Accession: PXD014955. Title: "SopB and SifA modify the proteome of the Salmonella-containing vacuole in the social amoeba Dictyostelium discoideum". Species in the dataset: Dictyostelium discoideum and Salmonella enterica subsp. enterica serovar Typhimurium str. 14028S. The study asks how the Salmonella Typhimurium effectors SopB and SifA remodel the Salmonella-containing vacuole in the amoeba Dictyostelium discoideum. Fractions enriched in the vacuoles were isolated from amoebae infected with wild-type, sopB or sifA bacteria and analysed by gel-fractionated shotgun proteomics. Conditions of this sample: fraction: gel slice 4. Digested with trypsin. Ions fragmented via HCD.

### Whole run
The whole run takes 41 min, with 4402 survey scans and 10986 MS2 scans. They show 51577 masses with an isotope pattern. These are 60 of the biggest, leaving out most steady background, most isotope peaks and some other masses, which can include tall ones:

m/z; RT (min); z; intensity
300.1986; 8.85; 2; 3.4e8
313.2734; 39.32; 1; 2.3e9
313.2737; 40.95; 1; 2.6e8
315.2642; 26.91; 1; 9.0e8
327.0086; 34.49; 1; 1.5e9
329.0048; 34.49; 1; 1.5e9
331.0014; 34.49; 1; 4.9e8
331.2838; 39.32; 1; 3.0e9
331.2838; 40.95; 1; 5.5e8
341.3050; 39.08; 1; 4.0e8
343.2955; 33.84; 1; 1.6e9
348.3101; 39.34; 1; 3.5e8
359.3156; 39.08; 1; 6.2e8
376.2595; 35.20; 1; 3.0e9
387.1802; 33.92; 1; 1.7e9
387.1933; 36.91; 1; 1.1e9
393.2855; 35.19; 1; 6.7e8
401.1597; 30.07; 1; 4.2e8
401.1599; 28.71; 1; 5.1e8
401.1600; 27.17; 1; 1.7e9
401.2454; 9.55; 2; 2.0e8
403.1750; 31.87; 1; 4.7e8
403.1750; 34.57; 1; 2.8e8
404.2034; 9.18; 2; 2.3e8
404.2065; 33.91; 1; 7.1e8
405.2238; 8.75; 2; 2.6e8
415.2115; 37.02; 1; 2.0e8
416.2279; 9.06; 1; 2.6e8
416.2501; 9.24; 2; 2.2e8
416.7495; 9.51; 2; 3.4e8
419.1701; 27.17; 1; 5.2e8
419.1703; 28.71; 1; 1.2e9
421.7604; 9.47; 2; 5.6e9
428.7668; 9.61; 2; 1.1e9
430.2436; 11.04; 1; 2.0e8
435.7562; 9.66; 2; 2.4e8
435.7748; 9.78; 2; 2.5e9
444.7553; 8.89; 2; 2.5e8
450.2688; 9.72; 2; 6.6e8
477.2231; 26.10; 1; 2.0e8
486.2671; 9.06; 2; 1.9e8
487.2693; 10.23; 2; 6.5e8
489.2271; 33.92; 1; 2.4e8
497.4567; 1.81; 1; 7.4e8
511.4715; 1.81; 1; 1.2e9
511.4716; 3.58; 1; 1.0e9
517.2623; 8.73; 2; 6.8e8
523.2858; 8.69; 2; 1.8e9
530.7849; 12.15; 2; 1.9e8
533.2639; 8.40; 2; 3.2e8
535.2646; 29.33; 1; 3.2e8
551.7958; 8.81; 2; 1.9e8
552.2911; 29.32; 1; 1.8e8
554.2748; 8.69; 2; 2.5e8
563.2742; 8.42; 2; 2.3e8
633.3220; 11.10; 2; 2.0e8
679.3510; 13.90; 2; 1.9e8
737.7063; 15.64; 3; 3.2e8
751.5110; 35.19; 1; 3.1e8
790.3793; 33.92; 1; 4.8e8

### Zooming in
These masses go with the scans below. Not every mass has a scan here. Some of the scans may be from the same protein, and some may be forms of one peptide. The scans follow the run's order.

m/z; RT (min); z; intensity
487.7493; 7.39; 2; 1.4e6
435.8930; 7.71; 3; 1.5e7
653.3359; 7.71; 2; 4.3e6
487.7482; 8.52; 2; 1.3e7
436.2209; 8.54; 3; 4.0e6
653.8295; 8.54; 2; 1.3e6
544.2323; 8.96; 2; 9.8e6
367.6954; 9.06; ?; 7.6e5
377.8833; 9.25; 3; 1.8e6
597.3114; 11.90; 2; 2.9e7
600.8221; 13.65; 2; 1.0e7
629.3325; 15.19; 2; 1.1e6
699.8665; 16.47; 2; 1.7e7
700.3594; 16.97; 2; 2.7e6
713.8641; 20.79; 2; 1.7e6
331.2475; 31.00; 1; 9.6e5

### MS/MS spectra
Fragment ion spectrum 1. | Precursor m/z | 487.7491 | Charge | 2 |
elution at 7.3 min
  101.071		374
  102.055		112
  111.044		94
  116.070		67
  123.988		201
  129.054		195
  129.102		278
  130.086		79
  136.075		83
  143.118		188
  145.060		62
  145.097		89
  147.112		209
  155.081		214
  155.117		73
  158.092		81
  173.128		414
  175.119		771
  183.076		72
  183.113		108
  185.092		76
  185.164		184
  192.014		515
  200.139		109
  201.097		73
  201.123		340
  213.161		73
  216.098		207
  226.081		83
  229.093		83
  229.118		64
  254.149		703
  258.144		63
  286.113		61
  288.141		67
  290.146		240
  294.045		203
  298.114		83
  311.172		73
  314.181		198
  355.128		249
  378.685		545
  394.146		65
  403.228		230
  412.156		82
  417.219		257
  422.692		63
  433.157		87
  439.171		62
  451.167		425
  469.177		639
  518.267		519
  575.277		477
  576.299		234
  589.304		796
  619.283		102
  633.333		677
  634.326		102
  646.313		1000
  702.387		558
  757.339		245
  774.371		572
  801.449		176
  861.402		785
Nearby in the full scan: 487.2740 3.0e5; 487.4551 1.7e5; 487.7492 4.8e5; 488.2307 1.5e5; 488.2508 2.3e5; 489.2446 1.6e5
Peptide candidates: {"LSQAD[Carbamidomethyl]IDR": "strong"}
Fragment annotation: Q immonium (101.071), y1-17 (158.092), a2 (173.128), y1 (175.119), b2-18 (183.113), b2 (201.123), y4^2 (288.141), y2 (290.146), b3-18 (311.172), y6-18^2 (378.685), y3 (403.228), y7-17^2 (422.692), y4 (575.277), y5 (646.313), y6-17 (757.339), y6 (774.371), y7 (861.402)

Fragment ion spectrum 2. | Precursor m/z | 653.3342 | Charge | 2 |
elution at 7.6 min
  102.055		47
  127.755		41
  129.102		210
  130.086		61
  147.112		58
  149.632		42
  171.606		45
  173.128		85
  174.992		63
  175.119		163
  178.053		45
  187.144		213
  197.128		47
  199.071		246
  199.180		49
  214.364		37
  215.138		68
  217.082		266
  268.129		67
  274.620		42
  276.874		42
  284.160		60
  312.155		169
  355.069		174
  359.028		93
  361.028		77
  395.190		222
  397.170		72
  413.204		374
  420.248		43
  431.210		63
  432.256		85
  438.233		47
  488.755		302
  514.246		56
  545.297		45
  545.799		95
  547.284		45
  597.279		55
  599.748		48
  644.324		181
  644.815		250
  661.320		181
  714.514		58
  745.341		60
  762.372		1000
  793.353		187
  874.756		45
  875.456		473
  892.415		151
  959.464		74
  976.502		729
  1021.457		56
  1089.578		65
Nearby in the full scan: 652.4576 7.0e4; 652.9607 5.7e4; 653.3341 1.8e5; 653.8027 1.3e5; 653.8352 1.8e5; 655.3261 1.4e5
Peptide candidates: {"ESITITNDKER": "very strong"}
Fragment annotation: a1 (102.055), y1 (175.119), internal IT-28 (187.144), internal IT-18 (197.128), b2-18 (199.071), internal IT (215.138), b2 (217.082), b3-18 (312.155), b4-18 (413.204), b4 (431.210), y3 (432.256), y7^2 (438.233), y8^2 (488.755), y9^2 (545.297), y4 (547.284), precursor-18^2 (644.324), precursor-17^2 (644.815), y5 (661.320), y6-17 (745.341), y6 (762.372), y7 (875.456), y8-17 (959.464), y8 (976.502), y9 (1089.578)

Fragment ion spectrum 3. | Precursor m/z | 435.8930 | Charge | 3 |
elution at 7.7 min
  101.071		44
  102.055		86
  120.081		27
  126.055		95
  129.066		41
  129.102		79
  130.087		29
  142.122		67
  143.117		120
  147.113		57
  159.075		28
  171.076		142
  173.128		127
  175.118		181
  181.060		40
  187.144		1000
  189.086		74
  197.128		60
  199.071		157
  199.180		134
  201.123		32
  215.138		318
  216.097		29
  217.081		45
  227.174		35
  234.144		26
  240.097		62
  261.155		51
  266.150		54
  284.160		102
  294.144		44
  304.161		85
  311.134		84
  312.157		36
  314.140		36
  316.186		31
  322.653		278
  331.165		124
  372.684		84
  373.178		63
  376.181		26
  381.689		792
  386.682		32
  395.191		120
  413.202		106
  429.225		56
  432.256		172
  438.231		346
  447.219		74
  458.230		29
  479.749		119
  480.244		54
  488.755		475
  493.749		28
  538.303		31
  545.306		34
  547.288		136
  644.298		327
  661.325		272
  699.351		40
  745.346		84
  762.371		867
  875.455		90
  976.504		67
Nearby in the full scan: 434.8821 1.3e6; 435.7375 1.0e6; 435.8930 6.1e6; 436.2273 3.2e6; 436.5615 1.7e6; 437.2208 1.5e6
Same neutral mass as scan 2, in a different charge state and at about the same time. Shared peaks include scan 2's y1, y3, y5, y6, y7, y7^2, y8 and y8^2.
Peptide candidates: {"ESITITNDKER": "very strong"}
Fragment annotation: a1 (102.055), internal SI-28 (173.128), y1 (175.118), internal IT-28 (187.144), a2 (189.086), internal IT-18 (197.128), b2-18 (199.071), internal SI (201.123), internal IT (215.138), internal TN (216.097), b2 (217.081), y2 (304.161), b3-18 (312.157), internal TIT (316.186), y5-17^2 (322.653), y5^2 (331.165), y6-18^2 (372.684), y6-17^2 (373.178), y6^2 (381.689), b4-18 (413.202), y7-18^2 (429.225), y3 (432.256), y7^2 (438.231), y8-18^2 (479.749), y8-17^2 (480.244), y8^2 (488.755), y5-17 (644.298), y5 (661.325), y6-17 (745.346), y6 (762.371), y7 (875.455), y8 (976.504)

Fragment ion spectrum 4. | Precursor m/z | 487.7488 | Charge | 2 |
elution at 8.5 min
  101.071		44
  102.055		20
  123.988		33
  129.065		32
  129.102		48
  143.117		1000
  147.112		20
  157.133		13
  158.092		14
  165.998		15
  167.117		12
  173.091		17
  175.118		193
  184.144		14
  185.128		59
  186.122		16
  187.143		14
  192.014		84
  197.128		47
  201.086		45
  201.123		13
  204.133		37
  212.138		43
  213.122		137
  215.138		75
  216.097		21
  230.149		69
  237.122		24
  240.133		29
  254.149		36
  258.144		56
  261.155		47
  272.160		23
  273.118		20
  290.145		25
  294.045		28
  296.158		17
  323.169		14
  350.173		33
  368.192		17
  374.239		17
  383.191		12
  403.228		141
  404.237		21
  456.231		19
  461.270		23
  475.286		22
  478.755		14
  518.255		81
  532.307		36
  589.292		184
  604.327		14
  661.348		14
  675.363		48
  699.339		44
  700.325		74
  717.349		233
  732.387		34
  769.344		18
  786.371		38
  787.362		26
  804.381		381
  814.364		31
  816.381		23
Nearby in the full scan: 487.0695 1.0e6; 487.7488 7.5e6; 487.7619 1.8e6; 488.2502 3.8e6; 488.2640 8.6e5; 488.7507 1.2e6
The same precursor as scan 1. A modification may sit on another residue here, which would move the fragments between the two sites. Shared peaks include that scan's y1, y2 and y3.
Peptide candidates: {"[Carbamidomethyl]-LSQADIDR": "moderate"}
Fragment annotation: Q immonium (101.071), a1 (143.117), y1-17 (158.092), y1 (175.118), internal SQ (216.097), a2 (230.149), b2-18 (240.133), b2 (258.144), y2-17 (273.118), y2 (290.145), y6-18^2 (350.173), b3-18 (368.192), y3 (403.228), y4 (518.255), y5 (589.292), y6-18 (699.339), y6-17 (700.325), y6 (717.349), y7-18 (786.371), y7-17 (787.362), y7 (804.381)

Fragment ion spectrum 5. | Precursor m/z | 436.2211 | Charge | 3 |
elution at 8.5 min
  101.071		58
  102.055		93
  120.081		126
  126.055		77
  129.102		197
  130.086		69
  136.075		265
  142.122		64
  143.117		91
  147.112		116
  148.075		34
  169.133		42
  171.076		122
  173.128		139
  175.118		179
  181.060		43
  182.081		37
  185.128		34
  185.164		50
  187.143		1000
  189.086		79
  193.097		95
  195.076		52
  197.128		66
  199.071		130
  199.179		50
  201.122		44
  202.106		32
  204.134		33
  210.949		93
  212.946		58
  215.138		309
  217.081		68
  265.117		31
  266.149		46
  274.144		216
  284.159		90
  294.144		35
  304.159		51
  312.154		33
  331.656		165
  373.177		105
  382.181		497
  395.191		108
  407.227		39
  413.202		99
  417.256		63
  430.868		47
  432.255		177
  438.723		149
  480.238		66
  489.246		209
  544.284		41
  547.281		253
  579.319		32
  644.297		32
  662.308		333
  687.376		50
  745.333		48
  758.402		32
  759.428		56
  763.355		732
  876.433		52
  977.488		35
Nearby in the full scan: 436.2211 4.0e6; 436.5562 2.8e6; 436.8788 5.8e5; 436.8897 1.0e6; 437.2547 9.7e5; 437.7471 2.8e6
Compared with scan 3, this peptide measures about 0.98 Da heavier. The peaks in common include that scan's b2, y1, y2 and y3. Shifted by that mass, divided by the ion's charge: that scan's y5 to 662.308, y5^2 to 331.656, y6 to 763.355, y6^2 to 382.181, y7 to 876.433.
Peptide candidates: {"ESITITN[Deamidated]DKER": "very strong"}
Fragment annotation: a1 (102.055), internal SI-28 (173.128), y1 (175.118), internal IT-28 (187.143), a2 (189.086), internal IT-18 (197.128), b2-18 (199.071), internal SI (201.122), internal IT (215.138), b2 (217.081), y4^2 (274.144), y2 (304.159), b3-18 (312.154), y5^2 (331.656), y6-18^2 (373.177), y6^2 (382.181), b4-18 (413.202), y3 (432.255), y7^2 (438.723), y8-18^2 (480.238), y8^2 (489.246), y4 (547.281), y5-18 (644.297), y5 (662.308), y6 (763.355), y7 (876.433), y8 (977.488)

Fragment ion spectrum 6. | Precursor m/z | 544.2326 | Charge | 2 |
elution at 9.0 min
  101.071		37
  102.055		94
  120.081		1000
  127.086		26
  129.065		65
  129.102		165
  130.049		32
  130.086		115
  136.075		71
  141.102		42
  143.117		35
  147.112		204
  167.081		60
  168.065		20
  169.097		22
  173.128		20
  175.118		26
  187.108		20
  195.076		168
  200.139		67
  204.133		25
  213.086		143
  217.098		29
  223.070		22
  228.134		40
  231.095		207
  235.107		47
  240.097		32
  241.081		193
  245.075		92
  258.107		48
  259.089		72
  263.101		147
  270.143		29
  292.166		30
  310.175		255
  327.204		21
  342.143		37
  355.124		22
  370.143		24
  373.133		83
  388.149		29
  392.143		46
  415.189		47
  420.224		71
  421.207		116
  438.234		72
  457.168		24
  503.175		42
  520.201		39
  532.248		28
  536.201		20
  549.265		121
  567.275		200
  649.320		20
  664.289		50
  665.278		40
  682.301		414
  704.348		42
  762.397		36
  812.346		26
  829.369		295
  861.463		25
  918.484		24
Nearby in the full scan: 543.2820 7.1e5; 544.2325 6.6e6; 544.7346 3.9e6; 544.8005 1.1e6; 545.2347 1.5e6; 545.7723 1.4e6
Peptide candidates: {"EEFDEQYK": "very strong"}
Fragment annotation: Q immonium (101.071), a1 (102.055), F immonium (120.081), y1-18 (129.102), y1-17 (130.086), Y immonium (136.075), y1 (147.112), a2 (231.095), internal FD-28 (235.107), internal EQ-18 (240.097), b2-18 (241.081), internal DE (245.075), internal EQ (258.107), b2 (259.089), internal FD (263.101), y2-18 (292.166), y2 (310.175), internal DEQ-18 (355.124), internal DEQ (373.133), b3-18 (388.149), internal EFD (392.143), y6^2 (415.189), y3-18 (420.224), y3-17 (421.207), y3 (438.234), b4-18 (503.175), internal FDEQ (520.201), y4-18 (549.265), y4 (567.275), y5-18 (664.289), y5-17 (665.278), y5 (682.301), y6-17 (812.346), y6 (829.369)

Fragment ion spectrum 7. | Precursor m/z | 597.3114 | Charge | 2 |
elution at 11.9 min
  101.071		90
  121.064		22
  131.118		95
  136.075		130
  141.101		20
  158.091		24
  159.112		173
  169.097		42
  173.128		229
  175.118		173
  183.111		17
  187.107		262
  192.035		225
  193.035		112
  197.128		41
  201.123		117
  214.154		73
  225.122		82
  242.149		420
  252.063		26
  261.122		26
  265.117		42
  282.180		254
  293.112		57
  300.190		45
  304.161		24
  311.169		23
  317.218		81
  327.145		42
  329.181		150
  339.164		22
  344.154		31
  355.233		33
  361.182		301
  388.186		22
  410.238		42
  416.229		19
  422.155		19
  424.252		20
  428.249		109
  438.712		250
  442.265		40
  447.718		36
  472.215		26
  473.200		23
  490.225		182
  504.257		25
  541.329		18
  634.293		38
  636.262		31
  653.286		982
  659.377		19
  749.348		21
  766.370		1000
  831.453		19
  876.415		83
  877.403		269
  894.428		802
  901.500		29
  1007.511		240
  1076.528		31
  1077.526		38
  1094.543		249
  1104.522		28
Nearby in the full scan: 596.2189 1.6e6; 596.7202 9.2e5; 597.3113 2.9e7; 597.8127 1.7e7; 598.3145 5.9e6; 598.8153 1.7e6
Peptide candidates: {"VSIQIYEGER": "very strong"}
Fragment annotation: Q immonium (101.071), Y immonium (136.075), y1-17 (158.091), a2 (159.112), b2-18 (169.097), internal SI-28 (173.128), y1 (175.118), internal SI-18 (183.111), b2 (187.107), internal SI (201.123), internal IQ-28 (214.154), internal IQ (242.149), internal YE-28 (265.117), b3-18 (282.180), internal YE (293.112), b3 (300.190), y2 (304.161), internal SIQ-18 (311.169), y5^2 (327.145), internal SIQ (329.181), y3-17 (344.154), internal IQI (355.233), y3 (361.182), b4-18 (410.238), b4 (428.249), y7-18^2 (438.712), internal SIQI (442.265), y7^2 (447.718), y4-18 (472.215), y4-17 (473.200), y4 (490.225), y8^2 (504.257), b5 (541.329), y5-17 (636.262), y5 (653.286), y6-17 (749.348), y6 (766.370), y7-18 (876.415), y7-17 (877.403), y7 (894.428), y8 (1007.511), y9-18 (1076.528), y9-17 (1077.526), y9 (1094.543)

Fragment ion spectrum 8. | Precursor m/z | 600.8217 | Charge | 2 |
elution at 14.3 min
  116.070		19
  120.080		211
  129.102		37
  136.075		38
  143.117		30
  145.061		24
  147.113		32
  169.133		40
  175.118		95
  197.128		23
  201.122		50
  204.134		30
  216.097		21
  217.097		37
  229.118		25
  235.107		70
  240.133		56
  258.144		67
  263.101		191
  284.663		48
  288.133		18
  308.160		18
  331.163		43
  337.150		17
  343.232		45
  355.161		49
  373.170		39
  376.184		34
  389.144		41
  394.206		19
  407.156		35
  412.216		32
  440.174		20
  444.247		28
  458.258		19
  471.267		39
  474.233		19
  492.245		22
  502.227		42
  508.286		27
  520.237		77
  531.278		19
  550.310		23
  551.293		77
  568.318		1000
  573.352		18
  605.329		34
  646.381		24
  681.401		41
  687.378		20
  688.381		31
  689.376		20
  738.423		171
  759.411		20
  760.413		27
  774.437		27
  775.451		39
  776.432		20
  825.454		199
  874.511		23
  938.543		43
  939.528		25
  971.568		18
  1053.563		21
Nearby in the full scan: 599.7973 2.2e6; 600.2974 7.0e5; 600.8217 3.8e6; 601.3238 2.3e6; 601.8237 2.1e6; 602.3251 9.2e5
Peptide candidates: {"FDLSGIPPAQR": "very strong"}
Fragment annotation: F immonium (120.080), internal SG (145.061), y1 (175.118), internal LS (201.122), internal DL (229.118), a2 (235.107), internal LSG-18 (240.133), internal LSG (258.144), b2 (263.101), y5^2 (284.663), internal DLSG (373.170), b3 (376.184), internal PPAQ (394.206), y4 (471.267), a5 (492.245), b5-18 (502.227), b5 (520.237), y5-17 (551.293), y5 (568.318), y6 (681.401), y7 (738.423), y8 (825.454), y9 (938.543), y10 (1053.563)

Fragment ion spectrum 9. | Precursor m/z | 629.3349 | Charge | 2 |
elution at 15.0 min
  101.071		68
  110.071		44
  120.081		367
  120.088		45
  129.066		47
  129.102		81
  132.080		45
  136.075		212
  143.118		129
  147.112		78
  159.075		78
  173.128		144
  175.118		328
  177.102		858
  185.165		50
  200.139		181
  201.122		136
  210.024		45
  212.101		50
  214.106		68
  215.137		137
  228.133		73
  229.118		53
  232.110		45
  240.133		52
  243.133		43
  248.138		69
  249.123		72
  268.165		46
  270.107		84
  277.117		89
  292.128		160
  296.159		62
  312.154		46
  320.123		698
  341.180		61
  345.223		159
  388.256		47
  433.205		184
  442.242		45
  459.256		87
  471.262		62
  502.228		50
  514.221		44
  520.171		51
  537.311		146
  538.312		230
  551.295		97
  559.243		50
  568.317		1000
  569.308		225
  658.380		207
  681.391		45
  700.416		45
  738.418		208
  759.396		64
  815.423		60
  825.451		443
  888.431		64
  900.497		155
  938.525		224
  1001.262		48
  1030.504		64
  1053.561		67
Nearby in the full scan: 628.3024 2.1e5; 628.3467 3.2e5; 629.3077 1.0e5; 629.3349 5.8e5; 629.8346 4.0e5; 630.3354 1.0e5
Compared with scan 8, this peptide measures about 57.03 Da heavier. Recurring here: scan 8's y1, y4, y5, y6, y7, y8, y9 and y10. Shifted by that mass: scan 8's b2 to 320.123, b3 to 433.205.
Peptide candidates: {"[Carbamidomethyl]-FDLSGIPPAQR": "strong"}
Fragment annotation: Q immonium (101.071), F immonium (120.081), internal LS-28 (173.128), y1 (175.118), a1 (177.102), internal LS (201.122), internal DL (229.118), internal GIP (268.165), a2 (292.128), b2 (320.123), b3 (433.205), y4 (471.262), b4-18 (502.228), y5-17 (551.295), b5-18 (559.243), y5 (568.317), y6 (681.391), y7 (738.418), y8 (825.451), y9 (938.525), y10 (1053.561)

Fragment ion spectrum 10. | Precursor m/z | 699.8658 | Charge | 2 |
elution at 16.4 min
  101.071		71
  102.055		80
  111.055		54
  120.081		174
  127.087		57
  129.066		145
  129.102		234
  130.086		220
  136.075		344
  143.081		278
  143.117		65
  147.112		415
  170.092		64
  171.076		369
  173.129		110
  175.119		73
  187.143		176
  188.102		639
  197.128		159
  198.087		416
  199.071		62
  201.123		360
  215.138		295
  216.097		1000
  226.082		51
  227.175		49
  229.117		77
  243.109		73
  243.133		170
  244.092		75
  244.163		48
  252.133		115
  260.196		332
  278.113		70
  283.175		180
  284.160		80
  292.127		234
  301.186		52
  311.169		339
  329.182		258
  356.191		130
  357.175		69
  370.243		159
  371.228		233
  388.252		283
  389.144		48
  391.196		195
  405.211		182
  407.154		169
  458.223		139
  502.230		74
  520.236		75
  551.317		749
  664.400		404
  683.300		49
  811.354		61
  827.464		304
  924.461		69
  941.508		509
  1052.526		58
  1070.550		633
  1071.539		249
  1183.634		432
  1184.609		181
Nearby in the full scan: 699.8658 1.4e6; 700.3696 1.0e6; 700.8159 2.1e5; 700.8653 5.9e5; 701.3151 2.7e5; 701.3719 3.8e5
Peptide candidates: {"NTLENYIYQIK": "very strong"}
Fragment annotation: Q immonium (101.071), E immonium (102.055), y1-18 (129.102), y1-17 (130.086), Y immonium (136.075), y1 (147.112), internal TL-28 (187.143), a2 (188.102), internal TL-18 (197.128), b2-18 (198.087), b2-17 (199.071), internal TL (215.138), b2 (216.097), internal EN-18 (226.082), internal LE (243.133), internal EN (244.092), y2 (260.196), internal NY (278.113), internal YQ (292.127), a3 (301.186), b3-18 (311.169), b3 (329.182), internal LEN (357.175), y3-18 (370.243), y3-17 (371.228), y3 (388.252), internal ENY-18 (389.144), internal NYI (391.196), internal IYQ (405.211), internal ENY (407.154), b4 (458.223), internal LENY (520.236), y4 (551.317), y5 (664.400), y6 (827.464), y7 (941.508), y8-18 (1052.526), y8 (1070.550), y9 (1183.634)

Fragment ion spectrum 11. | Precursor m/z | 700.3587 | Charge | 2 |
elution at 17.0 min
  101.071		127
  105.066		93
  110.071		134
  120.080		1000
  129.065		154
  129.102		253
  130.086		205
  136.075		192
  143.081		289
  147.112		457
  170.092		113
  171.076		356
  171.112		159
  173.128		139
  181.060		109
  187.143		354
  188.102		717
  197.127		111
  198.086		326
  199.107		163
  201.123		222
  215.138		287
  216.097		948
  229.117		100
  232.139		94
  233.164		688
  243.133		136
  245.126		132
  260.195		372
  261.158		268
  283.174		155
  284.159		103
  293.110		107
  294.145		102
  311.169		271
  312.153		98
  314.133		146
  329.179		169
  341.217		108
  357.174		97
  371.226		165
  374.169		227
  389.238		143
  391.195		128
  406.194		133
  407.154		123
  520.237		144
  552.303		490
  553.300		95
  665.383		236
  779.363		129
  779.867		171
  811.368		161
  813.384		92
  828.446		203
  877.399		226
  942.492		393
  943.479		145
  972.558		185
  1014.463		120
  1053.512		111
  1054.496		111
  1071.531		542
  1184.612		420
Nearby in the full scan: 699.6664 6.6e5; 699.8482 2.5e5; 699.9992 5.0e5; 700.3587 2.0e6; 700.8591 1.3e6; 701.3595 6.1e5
Against scan 10, this peptide measures about 0.99 Da heavier. Recurring here: that scan's b2, b3, y1 and y2. Shifted by that mass: that scan's y3 to 389.238, y4 to 552.303, y5 to 665.383, y6 to 828.446, y7 to 942.492.
Peptide candidates: {"NTLENYIYQ[Deamidated]IK": "very strong"}
Fragment annotation: y1-18 (129.102), y1-17 (130.086), Y immonium (136.075), y1 (147.112), internal TL-28 (187.143), a2 (188.102), internal TL-18 (197.127), b2-18 (198.086), internal TL (215.138), b2 (216.097), internal LE (243.133), y2 (260.195), internal YQ[Deamidated] (293.110), b3-18 (311.169), b3-17 (312.153), b3 (329.179), internal LEN (357.174), y3-18 (371.226), y3 (389.238), internal NYI (391.195), internal IYQ[Deamidated] (406.194), internal ENY (407.154), internal LENY (520.237), y4 (552.303), y5 (665.383), y6 (828.446), y7 (942.492), y8-18 (1053.512), y8-17 (1054.496), y8 (1071.531), y9 (1184.612)

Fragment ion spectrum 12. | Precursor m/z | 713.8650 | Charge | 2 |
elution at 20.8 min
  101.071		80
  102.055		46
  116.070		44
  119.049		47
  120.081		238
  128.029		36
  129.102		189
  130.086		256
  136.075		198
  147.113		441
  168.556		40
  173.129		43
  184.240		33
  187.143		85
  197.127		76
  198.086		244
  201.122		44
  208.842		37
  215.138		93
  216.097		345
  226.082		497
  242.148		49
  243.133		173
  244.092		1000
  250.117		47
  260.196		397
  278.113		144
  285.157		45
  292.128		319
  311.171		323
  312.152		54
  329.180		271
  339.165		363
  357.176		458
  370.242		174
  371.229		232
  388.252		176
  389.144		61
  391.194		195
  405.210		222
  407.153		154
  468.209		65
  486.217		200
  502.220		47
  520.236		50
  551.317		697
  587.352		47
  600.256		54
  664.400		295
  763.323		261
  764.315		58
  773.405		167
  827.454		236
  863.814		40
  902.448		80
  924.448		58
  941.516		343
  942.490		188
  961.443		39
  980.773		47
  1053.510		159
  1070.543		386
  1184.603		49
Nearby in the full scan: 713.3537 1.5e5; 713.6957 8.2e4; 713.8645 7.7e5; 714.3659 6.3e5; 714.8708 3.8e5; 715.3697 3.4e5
Against scan 10, the neutral mass is about 28.00 Da heavier. Shared peaks include scan 10's y1, y2, y3, y4, y5, y6, y7 and y8. Moved by the same mass: scan 10's b2 to 244.092, b3 to 357.176, b4 to 486.217.
Peptide candidates: {"[Formyl]-NTLENYIYQIK": "strong"}
Fragment annotation: Q immonium (101.071), E immonium (102.055), y1-18 (129.102), y1-17 (130.086), Y immonium (136.075), y1 (147.113), internal TL-28 (187.143), internal TL-18 (197.127), internal TL (215.138), a2 (216.097), b2-18 (226.082), internal QI (242.148), internal LE (243.133), b2 (244.092), internal NY-28 (250.117), y2 (260.196), internal NY (278.113), internal YQ (292.128), a3 (329.180), b3-18 (339.165), b3 (357.176), y3-18 (370.242), y3-17 (371.229), y3 (388.252), internal ENY-18 (389.144), internal NYI (391.194), internal IYQ (405.210), internal ENY (407.153), b4-18 (468.209), b4 (486.217), internal LENY (520.236), y4 (551.317), b5 (600.256), y5 (664.400), b6 (763.323), y6 (827.454), y7 (941.516), y8-17 (1053.510), y8 (1070.543)

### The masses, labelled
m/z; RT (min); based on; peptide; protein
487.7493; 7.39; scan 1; LSQAD[Carbamidomethyl]IDR; bip2
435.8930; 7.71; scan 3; ESITITNDKER; bip2
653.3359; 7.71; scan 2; ESITITNDKER; bip2
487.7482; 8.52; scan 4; [Carbamidomethyl]-LSQADIDR (uncertain); bip2, if the peptide is right
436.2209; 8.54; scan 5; ESITITN[Deamidated]DKER; bip2
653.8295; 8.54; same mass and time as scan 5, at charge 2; ESITITN[Deamidated]DKER; bip2
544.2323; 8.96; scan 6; EEFDEQYK; bip2
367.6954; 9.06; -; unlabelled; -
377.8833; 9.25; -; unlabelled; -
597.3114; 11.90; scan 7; VSIQIYEGER; bip2
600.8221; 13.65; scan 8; FDLSGIPPAQR; bip2
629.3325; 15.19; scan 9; [Carbamidomethyl]-FDLSGIPPAQR; bip2
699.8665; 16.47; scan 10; NTLENYIYQIK; bip2
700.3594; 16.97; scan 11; NTLENYIYQ[Deamidated]IK; bip2
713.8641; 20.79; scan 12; [Formyl]-NTLENYIYQIK; bip2
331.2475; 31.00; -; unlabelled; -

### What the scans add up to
- Scans 1, 2, 3, 5, 6, 7, 8, 9, 10, 11 and 12: 6 peptides of Luminal-binding protein 2 (bip2, Q8T869). These scans cover residues 464-473, 485-495, 525-543, 566-576 and 617-624 of its 658 residues. Scan 4 may belong here too.